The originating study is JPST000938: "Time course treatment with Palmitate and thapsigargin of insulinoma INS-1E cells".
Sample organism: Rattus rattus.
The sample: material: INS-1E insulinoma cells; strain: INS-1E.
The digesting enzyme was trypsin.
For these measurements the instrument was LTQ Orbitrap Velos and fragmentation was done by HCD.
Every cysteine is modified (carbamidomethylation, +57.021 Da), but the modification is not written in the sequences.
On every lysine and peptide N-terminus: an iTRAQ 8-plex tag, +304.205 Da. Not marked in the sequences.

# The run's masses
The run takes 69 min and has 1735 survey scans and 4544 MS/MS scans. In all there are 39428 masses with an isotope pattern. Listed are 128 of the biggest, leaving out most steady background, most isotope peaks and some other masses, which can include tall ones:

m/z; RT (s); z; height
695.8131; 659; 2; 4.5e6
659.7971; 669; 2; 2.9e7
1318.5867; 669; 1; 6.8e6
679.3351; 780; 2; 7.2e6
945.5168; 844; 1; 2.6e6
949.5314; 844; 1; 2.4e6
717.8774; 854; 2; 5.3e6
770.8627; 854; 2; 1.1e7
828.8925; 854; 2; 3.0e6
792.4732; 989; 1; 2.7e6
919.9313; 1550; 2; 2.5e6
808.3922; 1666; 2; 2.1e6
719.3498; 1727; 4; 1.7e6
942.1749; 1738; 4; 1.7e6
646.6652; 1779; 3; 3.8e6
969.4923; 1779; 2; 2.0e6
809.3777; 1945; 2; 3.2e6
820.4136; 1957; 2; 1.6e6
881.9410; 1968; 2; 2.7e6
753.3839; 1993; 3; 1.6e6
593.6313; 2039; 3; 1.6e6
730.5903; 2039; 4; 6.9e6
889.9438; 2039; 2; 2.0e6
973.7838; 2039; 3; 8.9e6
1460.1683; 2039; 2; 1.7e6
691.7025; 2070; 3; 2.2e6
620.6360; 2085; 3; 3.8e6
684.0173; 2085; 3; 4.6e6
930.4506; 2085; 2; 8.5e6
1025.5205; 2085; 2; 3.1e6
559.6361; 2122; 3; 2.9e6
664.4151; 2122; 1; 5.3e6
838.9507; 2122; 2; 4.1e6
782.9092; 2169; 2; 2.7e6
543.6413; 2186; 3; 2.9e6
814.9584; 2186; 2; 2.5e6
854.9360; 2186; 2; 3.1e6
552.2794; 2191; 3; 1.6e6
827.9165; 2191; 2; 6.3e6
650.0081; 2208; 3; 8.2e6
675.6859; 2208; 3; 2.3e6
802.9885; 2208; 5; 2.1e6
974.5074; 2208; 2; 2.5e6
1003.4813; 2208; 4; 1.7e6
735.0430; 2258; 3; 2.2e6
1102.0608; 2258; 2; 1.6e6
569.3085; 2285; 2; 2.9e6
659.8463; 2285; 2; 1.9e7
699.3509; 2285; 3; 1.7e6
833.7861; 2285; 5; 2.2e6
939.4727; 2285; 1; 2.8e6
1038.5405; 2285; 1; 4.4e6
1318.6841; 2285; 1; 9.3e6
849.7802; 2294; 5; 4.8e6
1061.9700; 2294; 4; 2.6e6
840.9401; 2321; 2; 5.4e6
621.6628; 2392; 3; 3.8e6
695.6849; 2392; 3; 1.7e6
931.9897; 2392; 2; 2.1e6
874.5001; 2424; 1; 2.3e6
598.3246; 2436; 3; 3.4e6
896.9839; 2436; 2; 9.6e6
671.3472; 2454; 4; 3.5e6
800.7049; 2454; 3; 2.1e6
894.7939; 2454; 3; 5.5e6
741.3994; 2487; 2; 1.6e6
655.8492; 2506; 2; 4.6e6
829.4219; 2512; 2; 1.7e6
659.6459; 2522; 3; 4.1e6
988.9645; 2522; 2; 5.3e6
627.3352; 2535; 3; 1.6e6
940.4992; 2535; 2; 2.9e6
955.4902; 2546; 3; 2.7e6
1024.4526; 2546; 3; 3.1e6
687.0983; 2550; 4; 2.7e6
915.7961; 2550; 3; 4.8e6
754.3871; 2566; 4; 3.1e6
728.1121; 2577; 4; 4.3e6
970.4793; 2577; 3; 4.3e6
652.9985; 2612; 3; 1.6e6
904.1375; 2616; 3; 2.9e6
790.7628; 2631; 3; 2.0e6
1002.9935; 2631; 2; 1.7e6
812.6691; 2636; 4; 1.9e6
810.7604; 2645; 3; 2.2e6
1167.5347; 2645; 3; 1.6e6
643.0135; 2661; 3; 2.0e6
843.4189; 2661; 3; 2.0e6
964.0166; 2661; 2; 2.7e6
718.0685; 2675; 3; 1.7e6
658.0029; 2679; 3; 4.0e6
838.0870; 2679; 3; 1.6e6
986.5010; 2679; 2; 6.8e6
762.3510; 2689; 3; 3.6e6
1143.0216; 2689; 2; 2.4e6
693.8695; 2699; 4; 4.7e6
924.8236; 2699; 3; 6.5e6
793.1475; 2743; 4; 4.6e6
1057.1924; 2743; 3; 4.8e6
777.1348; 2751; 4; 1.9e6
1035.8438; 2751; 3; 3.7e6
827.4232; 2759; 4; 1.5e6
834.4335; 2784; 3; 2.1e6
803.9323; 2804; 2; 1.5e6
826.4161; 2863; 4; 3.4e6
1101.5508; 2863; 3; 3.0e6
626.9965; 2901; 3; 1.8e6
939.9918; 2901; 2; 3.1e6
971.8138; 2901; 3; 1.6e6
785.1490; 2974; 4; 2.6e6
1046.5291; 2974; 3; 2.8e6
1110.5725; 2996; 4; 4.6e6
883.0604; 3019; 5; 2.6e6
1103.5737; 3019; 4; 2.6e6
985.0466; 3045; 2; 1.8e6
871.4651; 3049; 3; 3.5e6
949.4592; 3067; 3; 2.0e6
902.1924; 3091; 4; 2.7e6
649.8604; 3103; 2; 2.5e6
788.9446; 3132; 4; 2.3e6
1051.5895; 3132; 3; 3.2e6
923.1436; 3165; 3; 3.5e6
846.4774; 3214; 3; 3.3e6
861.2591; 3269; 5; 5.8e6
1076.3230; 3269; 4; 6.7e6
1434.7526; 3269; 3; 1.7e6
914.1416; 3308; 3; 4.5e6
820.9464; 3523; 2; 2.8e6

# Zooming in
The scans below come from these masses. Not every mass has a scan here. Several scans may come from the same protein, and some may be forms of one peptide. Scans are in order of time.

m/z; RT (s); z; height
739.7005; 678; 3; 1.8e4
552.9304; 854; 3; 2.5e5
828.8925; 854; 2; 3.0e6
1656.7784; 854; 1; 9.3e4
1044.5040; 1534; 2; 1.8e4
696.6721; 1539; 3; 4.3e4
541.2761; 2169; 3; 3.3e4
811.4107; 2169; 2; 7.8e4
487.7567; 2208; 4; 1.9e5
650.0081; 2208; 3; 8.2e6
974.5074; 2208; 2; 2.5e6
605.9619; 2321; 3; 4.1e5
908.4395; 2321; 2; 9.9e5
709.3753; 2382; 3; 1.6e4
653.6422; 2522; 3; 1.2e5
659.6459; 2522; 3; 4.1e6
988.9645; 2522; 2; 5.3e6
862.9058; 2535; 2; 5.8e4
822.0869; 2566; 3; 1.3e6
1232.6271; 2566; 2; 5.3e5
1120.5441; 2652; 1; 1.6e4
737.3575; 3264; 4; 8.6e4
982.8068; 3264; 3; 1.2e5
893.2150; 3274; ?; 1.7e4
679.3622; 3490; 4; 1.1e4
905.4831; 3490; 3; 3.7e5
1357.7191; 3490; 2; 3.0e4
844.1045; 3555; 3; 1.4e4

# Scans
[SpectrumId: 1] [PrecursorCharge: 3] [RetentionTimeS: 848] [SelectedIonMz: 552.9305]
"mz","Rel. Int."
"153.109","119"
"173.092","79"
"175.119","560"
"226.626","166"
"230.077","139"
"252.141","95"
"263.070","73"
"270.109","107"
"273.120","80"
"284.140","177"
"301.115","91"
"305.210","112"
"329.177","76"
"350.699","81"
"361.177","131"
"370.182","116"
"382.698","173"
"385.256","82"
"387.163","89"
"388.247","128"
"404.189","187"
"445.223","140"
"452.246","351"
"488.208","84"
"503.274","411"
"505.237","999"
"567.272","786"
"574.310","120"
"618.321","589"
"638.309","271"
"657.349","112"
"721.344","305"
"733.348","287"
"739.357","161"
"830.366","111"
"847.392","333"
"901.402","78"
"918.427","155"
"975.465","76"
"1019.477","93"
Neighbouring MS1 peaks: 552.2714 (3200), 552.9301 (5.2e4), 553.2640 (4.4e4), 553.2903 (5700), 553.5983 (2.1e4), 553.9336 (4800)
Fragment assignments:
175.119	y1 +R
404.189	y3 +ND
505.237	y4 +T
618.321	y5 +I
733.348	y6 +D
847.392	y7 +N
918.427	y8 +A
1019.477	y9 +T
452.246	b1 +M(ox)
567.272	b2 +D
638.309	b3 +A
739.357	b4 +T
273.120	y2-NH3
387.163	y3-NH3
488.208	y4-NH3
830.366	y7-NH3
901.402	y8-NH3
503.274	b2-CH4SO
574.310	b3-CH4SO
721.344	b4-H2O
975.465	b7-CH4SO
173.092	int(AT)
230.077	int(ND)
301.115	int(AND)
329.177	int(ITN)
305.210	whole tag
Candidate sequences: {"M(ox)DATANDITNDR": "99%"}
Source protein: Protein disulfide-isomerase A4 (Pdia4, A6K0C9, Rattus norvegicus)

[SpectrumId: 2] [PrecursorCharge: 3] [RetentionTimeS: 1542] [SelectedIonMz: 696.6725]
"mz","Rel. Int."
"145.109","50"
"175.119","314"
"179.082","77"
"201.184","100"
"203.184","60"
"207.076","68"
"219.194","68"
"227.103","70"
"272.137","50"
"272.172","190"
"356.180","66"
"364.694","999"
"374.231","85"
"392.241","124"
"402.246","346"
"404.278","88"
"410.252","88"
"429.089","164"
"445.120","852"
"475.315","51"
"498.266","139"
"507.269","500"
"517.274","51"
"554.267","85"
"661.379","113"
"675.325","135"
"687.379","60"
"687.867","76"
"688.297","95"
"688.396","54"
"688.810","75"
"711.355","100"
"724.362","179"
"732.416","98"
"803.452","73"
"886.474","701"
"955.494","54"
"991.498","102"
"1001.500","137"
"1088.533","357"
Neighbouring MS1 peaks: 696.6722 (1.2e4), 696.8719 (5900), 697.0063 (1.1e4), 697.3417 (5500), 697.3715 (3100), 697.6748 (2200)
Fragment assignments:
175.119	y1 +R
272.172	y2 +P
498.266	y4 +PE
724.362	y6 +PE
404.278	b1 +V
475.315	b2 +A
661.379	b4 +GE
732.416	b5 +A
803.452	b6 +A
Candidate sequences: {"VAGEAAETDSEPEPEPR": "99%"}
Source protein: Biogenesis of lysosome-related organelles complex 1 subunit 3 (Bloc1s3, D4A3V6, Rattus norvegicus)

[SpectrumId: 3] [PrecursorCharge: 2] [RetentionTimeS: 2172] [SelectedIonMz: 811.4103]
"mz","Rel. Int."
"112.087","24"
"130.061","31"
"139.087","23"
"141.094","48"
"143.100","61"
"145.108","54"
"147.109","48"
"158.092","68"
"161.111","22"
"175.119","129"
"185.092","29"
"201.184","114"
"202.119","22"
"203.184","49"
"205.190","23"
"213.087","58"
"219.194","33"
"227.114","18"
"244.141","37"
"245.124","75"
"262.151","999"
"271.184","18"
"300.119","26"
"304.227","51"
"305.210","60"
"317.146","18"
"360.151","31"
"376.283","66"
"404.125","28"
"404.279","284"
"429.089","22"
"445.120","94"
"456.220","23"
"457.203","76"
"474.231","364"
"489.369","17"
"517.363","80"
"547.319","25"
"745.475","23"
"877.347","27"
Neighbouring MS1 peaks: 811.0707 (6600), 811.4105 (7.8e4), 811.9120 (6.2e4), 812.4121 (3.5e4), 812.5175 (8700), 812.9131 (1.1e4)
Fragment assignments:
175.119	y1 +R
262.151	y2 +S
474.231	y4 +PD
877.347	y8
404.279	b1 +V
517.363	b2 +L
745.475	b4 +LD
158.092	y1-NH3
244.141	y2-H2O
245.124	y2-NH3
360.151	y3-NH3
456.220	y4-H2O
457.203	y4-NH3
376.283	a1
489.369	a2
185.092	int(DP-CO)
213.087	int(DP)
300.119	int(PDS)
404.125	int(DCGA)
112.087	imm R-NH3
305.210	whole tag
Candidate sequences: {"VLLDCGADPDSR": "99%"}
Source protein: Protein fem-1 homolog A (Fem1a, Q4V890, Rattus norvegicus)

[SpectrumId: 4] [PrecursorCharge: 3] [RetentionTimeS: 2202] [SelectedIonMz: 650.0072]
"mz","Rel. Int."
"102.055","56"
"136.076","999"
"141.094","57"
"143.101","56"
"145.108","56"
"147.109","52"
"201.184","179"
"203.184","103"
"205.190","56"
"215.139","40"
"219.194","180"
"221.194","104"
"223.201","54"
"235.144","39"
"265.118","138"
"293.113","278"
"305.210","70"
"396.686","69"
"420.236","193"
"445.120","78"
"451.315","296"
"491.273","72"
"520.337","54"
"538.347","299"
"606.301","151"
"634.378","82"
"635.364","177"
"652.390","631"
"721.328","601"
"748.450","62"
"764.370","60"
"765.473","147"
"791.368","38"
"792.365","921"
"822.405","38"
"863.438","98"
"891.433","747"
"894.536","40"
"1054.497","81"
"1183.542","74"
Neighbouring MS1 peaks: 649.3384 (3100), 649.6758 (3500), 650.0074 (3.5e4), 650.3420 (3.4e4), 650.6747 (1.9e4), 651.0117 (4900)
Fragment assignments:
451.315	y1 +K
538.347	y2 +S
652.390	y3 +N
765.473	y4 +L
420.236	b1 +D
491.273	b2 +A
606.301	b3 +D
721.328	b4 +D
792.365	b5 +A
891.433	b6 +V
1054.497	b7 +Y
1183.542	b8 +E
520.337	y2-H2O
634.378	y3-H2O
635.364	y3-NH3
748.450	y4-NH3
764.370	a5
863.438	a6
265.118	int(YE-CO)
293.113	int(YE)
102.055	imm E
136.076	imm Y
305.210	whole tag
Candidate sequences: {"DADDAVYELNSK": "99%"}
Source protein: Serine/arginine-rich splicing factor 6 (Srsf6, G3V6S8, Rattus norvegicus)

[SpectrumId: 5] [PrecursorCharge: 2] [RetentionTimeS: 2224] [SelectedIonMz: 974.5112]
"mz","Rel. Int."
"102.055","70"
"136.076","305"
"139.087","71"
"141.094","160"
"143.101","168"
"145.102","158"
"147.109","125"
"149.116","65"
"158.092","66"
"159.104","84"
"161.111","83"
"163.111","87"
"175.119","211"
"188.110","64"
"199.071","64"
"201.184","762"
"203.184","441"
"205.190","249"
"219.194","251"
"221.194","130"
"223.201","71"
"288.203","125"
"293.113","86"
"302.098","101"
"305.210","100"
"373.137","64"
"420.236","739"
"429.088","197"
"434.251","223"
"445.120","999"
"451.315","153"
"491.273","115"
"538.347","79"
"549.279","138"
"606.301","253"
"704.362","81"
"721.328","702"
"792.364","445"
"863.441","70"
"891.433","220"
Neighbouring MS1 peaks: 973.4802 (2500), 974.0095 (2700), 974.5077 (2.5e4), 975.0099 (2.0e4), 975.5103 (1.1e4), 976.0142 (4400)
Same neutral mass as scan 4, at another charge and at about the same time. Shared peaks include that scan's b1, b2, b3, b4, b5, b6, y1 and y2.
Fragment assignments:
451.315	y1 +K
538.347	y2 +S
420.236	b1 +D
491.273	b2 +A
606.301	b3 +D
721.328	b4 +D
792.364	b5 +A
891.433	b6 +V
863.441	a6
302.098	int(ADD)
373.137	int(ADDA)
102.055	imm E
136.076	imm Y
305.210	whole tag
Candidate sequences: {"DADDAVYELNSK": "99%"}
Source protein: Serine/arginine-rich splicing factor 6 (Srsf6, G3V6S8, Rattus norvegicus)

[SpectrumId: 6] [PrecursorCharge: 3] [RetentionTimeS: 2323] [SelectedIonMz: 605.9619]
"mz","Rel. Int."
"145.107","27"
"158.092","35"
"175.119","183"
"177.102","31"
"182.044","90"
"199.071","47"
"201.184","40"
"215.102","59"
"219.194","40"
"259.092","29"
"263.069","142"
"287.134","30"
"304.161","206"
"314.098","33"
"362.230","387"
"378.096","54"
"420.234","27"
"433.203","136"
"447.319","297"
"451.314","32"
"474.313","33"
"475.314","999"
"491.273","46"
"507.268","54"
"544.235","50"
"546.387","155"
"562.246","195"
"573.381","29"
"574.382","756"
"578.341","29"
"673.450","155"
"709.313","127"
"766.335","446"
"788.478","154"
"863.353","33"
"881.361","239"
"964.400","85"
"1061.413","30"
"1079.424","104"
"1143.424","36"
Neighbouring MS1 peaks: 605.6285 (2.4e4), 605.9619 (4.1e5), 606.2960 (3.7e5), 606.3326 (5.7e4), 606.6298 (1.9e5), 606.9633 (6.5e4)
Fragment assignments:
175.119	y1 +R
304.161	y2 +E
433.203	y3 +E
562.246	y4 +E
709.313	y5 +F
766.335	y6 +G
881.361	y7 +D
1143.424	y9 +DM(ox)
362.230	b1 +G
475.314	b2 +L
574.382	b3 +V
673.450	b4 +V
788.478	b5 +D
158.092	y1-NH3
287.134	y2-NH3
544.235	y4-H2O
863.353	y7-H2O
964.400	y8-CH4SO
1079.424	y9-CH4SO
447.319	a2
546.387	a3
215.102	int(VD)
259.092	int(EE)
263.069	int(DM(ox))
378.096	int(DM(ox)D)
Candidate sequences: {"GLVVDM(ox)DGFEEER": "99%"}
Source protein: Alanine--tRNA ligase, cytoplasmic (Aars1, P50475, Rattus norvegicus)

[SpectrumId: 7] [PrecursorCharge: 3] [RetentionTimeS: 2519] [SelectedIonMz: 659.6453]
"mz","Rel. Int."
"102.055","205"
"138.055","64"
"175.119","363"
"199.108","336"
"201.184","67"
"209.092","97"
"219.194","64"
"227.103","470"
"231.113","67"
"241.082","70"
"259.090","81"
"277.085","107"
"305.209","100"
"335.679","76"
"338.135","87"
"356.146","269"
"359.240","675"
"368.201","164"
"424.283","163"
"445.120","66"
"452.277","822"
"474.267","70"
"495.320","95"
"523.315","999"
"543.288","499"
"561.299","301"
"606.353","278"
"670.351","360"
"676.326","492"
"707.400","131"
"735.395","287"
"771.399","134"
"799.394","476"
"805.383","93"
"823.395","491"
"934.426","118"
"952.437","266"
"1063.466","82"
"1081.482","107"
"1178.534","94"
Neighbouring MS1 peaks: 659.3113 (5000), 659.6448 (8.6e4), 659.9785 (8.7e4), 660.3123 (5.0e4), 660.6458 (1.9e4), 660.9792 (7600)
Fragment assignments:
175.119	y1 +R
359.240	y3 +AL
474.267	y4 +D
561.299	y5 +S
676.326	y6 +D
823.395	y7 +F
952.437	y8 +E
1081.482	y9 +E
1178.534	y10 +P
452.277	b1 +F
523.315	b2 +A
670.351	b3 +M(ox)
799.394	b4 +E
543.288	y5-H2O
805.383	y7-H2O
934.426	y8-H2O
1063.466	y9-H2O
606.353	b3-CH4SO
735.395	b4-CH4SO
424.283	a1
495.320	a2
771.399	a4
199.108	int(EP-CO)
209.092	int(EP-H2O)
227.103	int(EP)
241.082	int(EE-H2O)
259.090	int(EE)
277.085	int(M(ox)E)
338.135	int(EPE-H2O)
356.146	int(EPE)
102.055	imm E
305.209	whole tag
Candidate sequences: {"FAM(ox)EPEEFDSDALR": "99%"}
Source protein: Protein disulfide-isomerase A4 (Pdia4, A6K0C9, Rattus norvegicus)

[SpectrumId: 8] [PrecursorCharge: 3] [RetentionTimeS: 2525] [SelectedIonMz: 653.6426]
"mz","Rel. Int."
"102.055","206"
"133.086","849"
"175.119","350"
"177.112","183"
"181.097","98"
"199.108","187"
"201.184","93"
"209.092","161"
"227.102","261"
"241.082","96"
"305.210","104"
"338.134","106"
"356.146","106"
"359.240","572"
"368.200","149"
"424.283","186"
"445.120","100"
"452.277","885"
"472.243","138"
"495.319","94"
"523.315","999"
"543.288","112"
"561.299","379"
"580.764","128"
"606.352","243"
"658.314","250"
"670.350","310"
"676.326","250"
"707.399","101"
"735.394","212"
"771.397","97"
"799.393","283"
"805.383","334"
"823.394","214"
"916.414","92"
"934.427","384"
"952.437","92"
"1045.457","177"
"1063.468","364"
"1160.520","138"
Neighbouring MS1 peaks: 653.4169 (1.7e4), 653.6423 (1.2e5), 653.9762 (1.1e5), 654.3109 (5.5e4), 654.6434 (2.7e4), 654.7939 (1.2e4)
Fragment assignments:
175.119	y1 +R
359.240	y3 +AL
561.299	y5 +SD
676.326	y6 +D
823.394	y7 +F
934.427	y8 +E(-h2o)
1063.468	y9 +E
1160.520	y10 +P
580.764	y10^2+
452.277	b1 +F
523.315	b2 +A
670.350	b3 +M(ox)
799.393	b4 +E
543.288	y5-H2O
658.314	y6-H2O
805.383	y7-H2O
916.414	y8-H2O
1045.457	y9-H2O
606.352	b3-CH4SO
735.394	b4-CH4SO
424.283	a1
495.319	a2
771.397	a4
199.108	int(EP-CO)
209.092	int(EP-H2O)
227.102	int(EP)
241.082	int(EE(-h2o))
338.134	int(PEE(-h2o))
356.146	int(EPE)
102.055	imm E
305.210	whole tag
Candidate sequences: {"FAM(ox)EPEE(-h2o)FDSDALR": "40%", "FAM(ox)EPEEFD(-h2o)SDALR": "40%", "FAM(ox)EPE(-h2o)EFDSDALR": "5%", "anything else": "15%"}
Source protein: Protein disulfide-isomerase A4 (Pdia4, A6K0C9, Rattus norvegicus)

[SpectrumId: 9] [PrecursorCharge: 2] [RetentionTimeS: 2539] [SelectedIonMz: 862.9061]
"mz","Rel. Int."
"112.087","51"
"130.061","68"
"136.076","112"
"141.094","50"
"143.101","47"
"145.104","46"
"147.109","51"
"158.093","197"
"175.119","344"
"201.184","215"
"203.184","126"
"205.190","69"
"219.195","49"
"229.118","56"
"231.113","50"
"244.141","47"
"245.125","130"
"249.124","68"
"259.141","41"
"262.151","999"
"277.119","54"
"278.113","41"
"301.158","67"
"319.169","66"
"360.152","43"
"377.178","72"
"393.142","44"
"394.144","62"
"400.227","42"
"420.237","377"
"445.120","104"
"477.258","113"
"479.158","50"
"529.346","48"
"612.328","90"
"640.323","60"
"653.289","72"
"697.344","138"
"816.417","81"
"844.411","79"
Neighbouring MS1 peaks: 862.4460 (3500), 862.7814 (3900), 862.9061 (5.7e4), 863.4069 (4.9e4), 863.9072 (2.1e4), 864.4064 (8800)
Fragment assignments:
175.119	y1 +R
262.151	y2 +S
377.178	y3 +D
653.289	y5 +FE
420.237	b1 +N(deam)
477.258	b2 +G
640.323	b3 +Y
697.344	b4 +G
844.411	b5 +F
158.093	y1-NH3
244.141	y2-H2O
245.125	y2-NH3
360.152	y3-NH3
612.328	a3
816.417	a5
229.118	int(VE)
249.124	int(EF-CO)
277.119	int(EF)
278.113	int(GYG)
112.087	imm R-NH3
136.076	imm Y
Candidate sequences: {"N(deam)GYGFVEFEDSR": "99%"}
Source protein: Serine/arginine-rich splicing factor 6 (Srsf6, G3V6S8, Rattus norvegicus)

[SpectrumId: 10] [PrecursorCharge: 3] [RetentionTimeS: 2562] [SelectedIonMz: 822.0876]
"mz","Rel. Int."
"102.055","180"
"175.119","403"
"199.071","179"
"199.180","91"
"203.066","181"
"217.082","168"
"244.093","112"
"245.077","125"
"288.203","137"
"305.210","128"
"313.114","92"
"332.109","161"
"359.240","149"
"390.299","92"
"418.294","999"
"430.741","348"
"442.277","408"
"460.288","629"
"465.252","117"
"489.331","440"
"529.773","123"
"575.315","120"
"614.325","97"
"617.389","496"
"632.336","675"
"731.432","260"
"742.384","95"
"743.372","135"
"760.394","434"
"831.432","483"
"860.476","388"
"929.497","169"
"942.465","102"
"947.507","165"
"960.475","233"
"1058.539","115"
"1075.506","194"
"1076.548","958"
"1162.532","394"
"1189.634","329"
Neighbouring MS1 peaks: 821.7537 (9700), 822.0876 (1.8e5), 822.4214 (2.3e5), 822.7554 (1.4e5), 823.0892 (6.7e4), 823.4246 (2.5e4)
Fragment assignments:
175.119	y1 +R
288.203	y2 +L
359.240	y3 +A
460.288	y4 +T
575.315	y5 +D
632.336	y6 +G
760.394	y7 +Q
831.432	y8 +A
960.475	y9 +E
1075.506	y10 +D
1162.532	y11 +S
418.294	b1 +I
489.331	b2 +A
617.389	b3 +Q
731.432	b4 +N
860.476	b5 +E
947.507	b6 +S
1076.548	b7 +E
1189.634	b8 +L
442.277	y4-H2O
614.325	y6-H2O
742.384	y7-H2O
743.372	y7-NH3
942.465	y9-H2O
929.497	b6-H2O
1058.539	b7-H2O
390.299	a1
199.071	int(ES-H2O)
203.066	int(SD)
217.082	int(ES)
244.093	int(NE)
245.077	int(DE)
332.109	int(SDE)
102.055	imm E
305.210	whole tag
Candidate sequences: {"IAQNESELISDEAQGDTALR": "99%"}
Source protein: Unconventional myosin-VI (Myo6, A0A8I6ACM8, Rattus norvegicus)

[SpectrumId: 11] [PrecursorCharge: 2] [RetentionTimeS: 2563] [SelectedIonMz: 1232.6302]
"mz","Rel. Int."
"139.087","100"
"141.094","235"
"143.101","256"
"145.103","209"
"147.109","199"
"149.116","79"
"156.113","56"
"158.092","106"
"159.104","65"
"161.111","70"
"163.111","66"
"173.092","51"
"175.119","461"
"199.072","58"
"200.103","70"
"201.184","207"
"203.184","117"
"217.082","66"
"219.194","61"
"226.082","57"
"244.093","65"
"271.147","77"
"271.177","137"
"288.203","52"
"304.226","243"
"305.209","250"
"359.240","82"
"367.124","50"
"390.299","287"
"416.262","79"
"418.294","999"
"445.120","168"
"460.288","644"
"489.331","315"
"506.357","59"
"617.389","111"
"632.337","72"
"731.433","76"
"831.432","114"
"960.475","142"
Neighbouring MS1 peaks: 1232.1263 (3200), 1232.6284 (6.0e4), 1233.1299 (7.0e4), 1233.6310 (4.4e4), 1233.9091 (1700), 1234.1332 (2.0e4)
The same neutral mass as scan 10, in a different charge state and at about the same time. Recurring here: scan 10's b4, y1, y2, y3, y4, y6, y8 and y9.
Fragment assignments:
175.119	y1 +R
288.203	y2 +L
359.240	y3 +A
460.288	y4 +T
632.337	y6 +GD
831.432	y8 +AQ
960.475	y9 +E
418.294	b1 +I
489.331	b2 +A
617.389	b3 +Q
731.433	b4 +N
158.092	y1-NH3
271.177	y2-NH3
390.299	a1
173.092	int(TA)
199.072	int(ES-H2O)
200.103	int(AQ)
217.082	int(ES)
226.082	int(NE-H2O)
244.093	int(NE)
305.209	whole tag
Candidate sequences: {"IAQNESELISDEAQGDTALR": "99%"}
Source protein: Unconventional myosin-VI (Myo6, A0A8I6ACM8, Rattus norvegicus)

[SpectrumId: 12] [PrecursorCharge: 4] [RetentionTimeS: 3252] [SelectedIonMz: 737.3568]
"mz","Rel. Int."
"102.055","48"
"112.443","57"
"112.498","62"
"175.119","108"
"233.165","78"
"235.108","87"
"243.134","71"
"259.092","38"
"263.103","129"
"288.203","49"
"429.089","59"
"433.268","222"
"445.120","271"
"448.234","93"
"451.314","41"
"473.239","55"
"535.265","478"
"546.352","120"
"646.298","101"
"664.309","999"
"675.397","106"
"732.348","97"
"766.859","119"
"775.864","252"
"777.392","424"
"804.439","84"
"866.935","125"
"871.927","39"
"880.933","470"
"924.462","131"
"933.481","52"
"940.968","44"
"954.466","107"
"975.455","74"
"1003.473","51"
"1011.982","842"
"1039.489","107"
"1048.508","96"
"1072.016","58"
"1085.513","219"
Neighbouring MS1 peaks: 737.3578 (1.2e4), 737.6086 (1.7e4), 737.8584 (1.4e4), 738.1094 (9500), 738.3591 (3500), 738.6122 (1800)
Fragment assignments:
175.119	y1 +R
288.203	y2 +L
448.234	y3 +C
535.265	y4 +S
664.309	y5 +E
777.392	y6 +I
924.462	y7 +F
1039.489	y8 +D
433.268	b1 +Q
546.352	b2 +L
675.397	b3 +E
804.439	b4 +E
933.481	b5 +E
1048.508	b6 +D
732.348	b10^2+
775.864	b11^2+ +S
880.933	b13^2+ +PL
954.466	b14^2+ +F
1011.982	b15^2+ +D
1085.513	b16^2+ +F
646.298	y5-H2O
766.859	b11-H2O^2+
871.927	b13-H2O^2+
1003.473	b15-NH3^2+
235.108	int(FD-CO)
243.134	int(LE)
259.092	int(EE)
263.103	int(FD)
473.239	int(PLFD)
102.055	imm E
Candidate sequences: {"QLEEEDGSRDSPLFDFIESCLR": "99%"}
Source protein: Coatomer subunit gamma-1 (Copg1, Q4AEF8, Rattus norvegicus)

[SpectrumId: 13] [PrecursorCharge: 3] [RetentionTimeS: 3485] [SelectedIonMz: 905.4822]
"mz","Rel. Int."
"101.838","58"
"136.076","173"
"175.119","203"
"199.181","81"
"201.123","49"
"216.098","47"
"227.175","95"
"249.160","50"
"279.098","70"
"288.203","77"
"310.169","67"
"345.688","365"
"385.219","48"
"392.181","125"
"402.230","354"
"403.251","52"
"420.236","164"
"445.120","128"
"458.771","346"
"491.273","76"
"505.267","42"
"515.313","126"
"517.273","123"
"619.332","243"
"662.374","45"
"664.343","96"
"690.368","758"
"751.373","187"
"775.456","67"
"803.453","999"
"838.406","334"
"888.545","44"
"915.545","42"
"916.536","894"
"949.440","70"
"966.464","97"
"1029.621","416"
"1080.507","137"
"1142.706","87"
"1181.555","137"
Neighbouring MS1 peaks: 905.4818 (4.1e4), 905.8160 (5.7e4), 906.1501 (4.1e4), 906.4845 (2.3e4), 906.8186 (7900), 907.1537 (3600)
Fragment assignments:
175.119	y1 +R
288.203	y2 +I
517.273	y4 +DN
664.343	y5 +F
751.373	y6 +S
838.406	y7 +S
966.464	y8 +Q
1080.507	y9 +N
1181.555	y10 +T
420.236	b1 +D
491.273	b2 +A
619.332	b3 +Q
690.368	b4 +A
803.453	b5 +L
916.536	b6 +L
1029.621	b7 +L
1142.706	b8 +L
385.219	y3-NH3
949.440	y8-NH3
662.374	a4
775.456	a5
888.545	a6
199.181	int(LL-CO)
216.098	int(TN)
227.175	int(LL)
279.098	int(YD)
392.181	int(LYD)
505.267	int(LLYD)
136.076	imm Y
Candidate sequences: {"DAQALLLLYDITNQSSFDNIR": "99%"}
Source protein: small monomeric GTPase (Rab37, A0A8I6ALE4, Rattus norvegicus)

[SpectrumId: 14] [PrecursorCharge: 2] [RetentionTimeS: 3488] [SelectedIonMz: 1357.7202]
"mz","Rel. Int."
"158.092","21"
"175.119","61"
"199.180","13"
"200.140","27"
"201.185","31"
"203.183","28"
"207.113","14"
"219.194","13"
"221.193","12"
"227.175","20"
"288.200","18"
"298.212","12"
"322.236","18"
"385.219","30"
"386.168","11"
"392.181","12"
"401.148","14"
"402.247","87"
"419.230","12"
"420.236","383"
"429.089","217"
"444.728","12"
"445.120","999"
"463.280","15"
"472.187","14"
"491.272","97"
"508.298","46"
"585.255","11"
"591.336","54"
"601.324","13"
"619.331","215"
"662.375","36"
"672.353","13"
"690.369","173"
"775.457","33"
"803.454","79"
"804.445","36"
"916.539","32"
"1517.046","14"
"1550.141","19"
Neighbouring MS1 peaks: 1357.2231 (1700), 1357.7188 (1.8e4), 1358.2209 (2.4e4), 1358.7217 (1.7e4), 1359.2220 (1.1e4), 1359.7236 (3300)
Same neutral mass as scan 13, in a different charge state and at about the same time. Recurring here: that scan's b1, b2, b3, b4, b5, b6, y1 and y2.
Fragment assignments:
175.119	y1 +R
288.200	y2 +I
402.247	y3 +N
420.236	b1 +D
491.272	b2 +A
619.331	b3 +Q
690.369	b4 +A
803.454	b5 +L
916.539	b6 +L
158.092	y1-NH3
385.219	y3-NH3
601.324	b3-H2O
672.353	b4-H2O
463.280	a2
591.336	a3
662.375	a4
775.457	a5
199.180	int(LL-CO)
227.175	int(LL)
298.212	int(ALL)
392.181	int(LYD)
804.445	b5 M+1
Candidate sequences: {"DAQALLLLYDITNQSSFDNIR": "90%"}
Source protein: small monomeric GTPase (Rab37, A0A8I6ALE4, Rattus norvegicus)

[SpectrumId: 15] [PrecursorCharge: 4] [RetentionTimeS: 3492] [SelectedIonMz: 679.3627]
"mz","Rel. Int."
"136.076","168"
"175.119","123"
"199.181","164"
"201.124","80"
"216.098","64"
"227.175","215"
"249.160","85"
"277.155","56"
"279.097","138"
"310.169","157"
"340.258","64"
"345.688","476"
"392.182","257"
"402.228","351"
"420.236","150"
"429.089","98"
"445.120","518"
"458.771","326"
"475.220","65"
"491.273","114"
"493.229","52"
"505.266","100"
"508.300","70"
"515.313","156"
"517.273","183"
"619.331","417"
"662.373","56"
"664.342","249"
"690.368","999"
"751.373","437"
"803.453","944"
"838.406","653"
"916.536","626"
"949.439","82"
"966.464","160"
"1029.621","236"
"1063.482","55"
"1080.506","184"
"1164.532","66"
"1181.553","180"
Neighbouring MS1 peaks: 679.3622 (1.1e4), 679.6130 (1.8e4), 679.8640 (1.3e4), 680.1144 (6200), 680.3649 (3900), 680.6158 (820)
The same neutral mass as scan 13, in a different charge state and at about the same time. The peaks in common include that scan's y1, y4, y5, y6, y7, y8, y9 and y10.
Fragment assignments:
175.119	y1 +R
517.273	y4 +DNI
664.342	y5 +F
751.373	y6 +S
838.406	y7 +S
966.464	y8 +Q
1080.506	y9 +N
1181.553	y10 +T
420.236	b1 +D
491.273	b2 +A
619.331	b3 +Q
690.368	b4 +A
803.453	b5 +L
916.536	b6 +L
1029.621	b7 +L
949.439	y8-NH3
475.220	y8-NH3^2+
1063.482	y9-NH3
1164.532	y10-NH3
662.373	a4
199.181	int(LL-CO)
216.098	int(TN)
227.175	int(LL)
249.160	int(LY-CO)
277.155	int(LY)
279.097	int(YD)
340.258	int(LLL)
392.182	int(LYD)
493.229	int(YDIT)
505.266	int(LLYD)
136.076	imm Y
Candidate sequences: {"DAQALLLLYDITNQSSFDNIR": "99%"}
Source protein: small monomeric GTPase (Rab37, A0A8I6ALE4, Rattus norvegicus)

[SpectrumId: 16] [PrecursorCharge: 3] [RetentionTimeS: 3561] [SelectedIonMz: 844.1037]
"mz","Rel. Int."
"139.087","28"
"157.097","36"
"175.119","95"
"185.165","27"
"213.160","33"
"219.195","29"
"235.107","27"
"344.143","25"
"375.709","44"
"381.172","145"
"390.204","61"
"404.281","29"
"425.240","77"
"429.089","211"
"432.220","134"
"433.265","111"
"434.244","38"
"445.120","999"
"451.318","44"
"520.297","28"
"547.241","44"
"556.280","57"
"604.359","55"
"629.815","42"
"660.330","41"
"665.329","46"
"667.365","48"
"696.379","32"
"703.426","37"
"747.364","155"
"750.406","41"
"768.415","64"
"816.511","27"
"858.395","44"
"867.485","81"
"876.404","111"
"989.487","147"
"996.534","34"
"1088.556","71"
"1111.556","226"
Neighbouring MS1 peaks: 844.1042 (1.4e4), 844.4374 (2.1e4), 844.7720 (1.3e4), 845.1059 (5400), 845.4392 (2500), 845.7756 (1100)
Fragment assignments:
175.119	y1 +R
432.220	y3 +QE
547.241	y4 +D
660.330	y5 +I
747.364	y6 +S
876.404	y7 +E
989.487	y8 +L
1088.556	y9 +V
433.265	b1 +Q
520.297	b2 +S
667.365	b3 +F
768.415	b4 +T
867.485	b5 +V
996.534	b6 +E
1111.556	b7 +D
858.395	y7-H2O
750.406	b4-H2O
185.165	int(LV-CO)
213.160	int(LV)
235.107	int(SF)
344.143	int(VED)
Candidate sequences: {"QSFTVEDFALVLESIDQER": "99%"}
Source protein: Sacsin (Sacs, D4A1D3, Rattus norvegicus)

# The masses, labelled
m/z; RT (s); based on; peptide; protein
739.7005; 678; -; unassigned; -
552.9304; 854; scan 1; M(ox)DATANDITNDR; Pdia4
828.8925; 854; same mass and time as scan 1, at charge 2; M(ox)DATANDITNDR; Pdia4
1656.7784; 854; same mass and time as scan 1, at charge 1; M(ox)DATANDITNDR; Pdia4
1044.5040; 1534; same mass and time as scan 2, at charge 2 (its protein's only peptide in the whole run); VAGEAAETDSEPEPEPR; Bloc1s3 (rests on one peptide)
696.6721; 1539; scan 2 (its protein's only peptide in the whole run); VAGEAAETDSEPEPEPR; Bloc1s3 (rests on one peptide)
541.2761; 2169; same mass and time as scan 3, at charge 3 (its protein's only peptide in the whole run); VLLDCGADPDSR; Fem1a (rests on one peptide)
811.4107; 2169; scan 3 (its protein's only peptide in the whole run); VLLDCGADPDSR; Fem1a (rests on one peptide)
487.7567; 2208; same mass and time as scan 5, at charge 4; DADDAVYELNSK; Srsf6
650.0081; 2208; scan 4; DADDAVYELNSK; Srsf6
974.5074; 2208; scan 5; DADDAVYELNSK; Srsf6
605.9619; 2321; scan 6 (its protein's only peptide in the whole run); GLVVDM(ox)DGFEEER; Aars1 (rests on one peptide)
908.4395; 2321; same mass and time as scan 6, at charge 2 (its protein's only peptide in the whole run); GLVVDM(ox)DGFEEER; Aars1 (rests on one peptide)
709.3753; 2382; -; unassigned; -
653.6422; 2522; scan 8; FAM(ox)EPEE(-h2o)FDSDALR (site uncertain); Pdia4
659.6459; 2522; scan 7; FAM(ox)EPEEFDSDALR; Pdia4
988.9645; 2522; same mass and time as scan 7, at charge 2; FAM(ox)EPEEFDSDALR; Pdia4
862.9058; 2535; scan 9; N(deam)GYGFVEFEDSR; Srsf6
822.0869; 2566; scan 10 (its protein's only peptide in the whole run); IAQNESELISDEAQGDTALR; Myo6 (rests on one peptide)
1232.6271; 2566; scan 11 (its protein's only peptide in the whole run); IAQNESELISDEAQGDTALR; Myo6 (rests on one peptide)
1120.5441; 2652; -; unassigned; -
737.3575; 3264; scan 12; QLEEEDGSRDSPLFDFIESCLR; Copg1
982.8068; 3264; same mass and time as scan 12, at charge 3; QLEEEDGSRDSPLFDFIESCLR; Copg1
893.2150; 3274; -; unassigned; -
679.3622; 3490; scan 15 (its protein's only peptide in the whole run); DAQALLLLYDITNQSSFDNIR; Rab37 (rests on one peptide)
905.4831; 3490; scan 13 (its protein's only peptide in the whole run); DAQALLLLYDITNQSSFDNIR; Rab37 (rests on one peptide)
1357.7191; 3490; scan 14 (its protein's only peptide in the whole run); DAQALLLLYDITNQSSFDNIR; Rab37 (rests on one peptide)
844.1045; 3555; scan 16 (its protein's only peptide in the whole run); QSFTVEDFALVLESIDQER; Sacs (rests on one peptide)

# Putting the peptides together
- Scans 1, 7 and 8: 2 peptides of Protein disulfide-isomerase A4 (Pdia4, A6K0C9, Rattus norvegicus). These scans cover residues 484-497 and 581-592 of its 643 residues.
- Scans 4, 5 and 9: 2 peptides of Serine/arginine-rich splicing factor 6 (Srsf6, G3V6S8, Rattus norvegicus). These scans cover residues 35-58 of its 339 residues.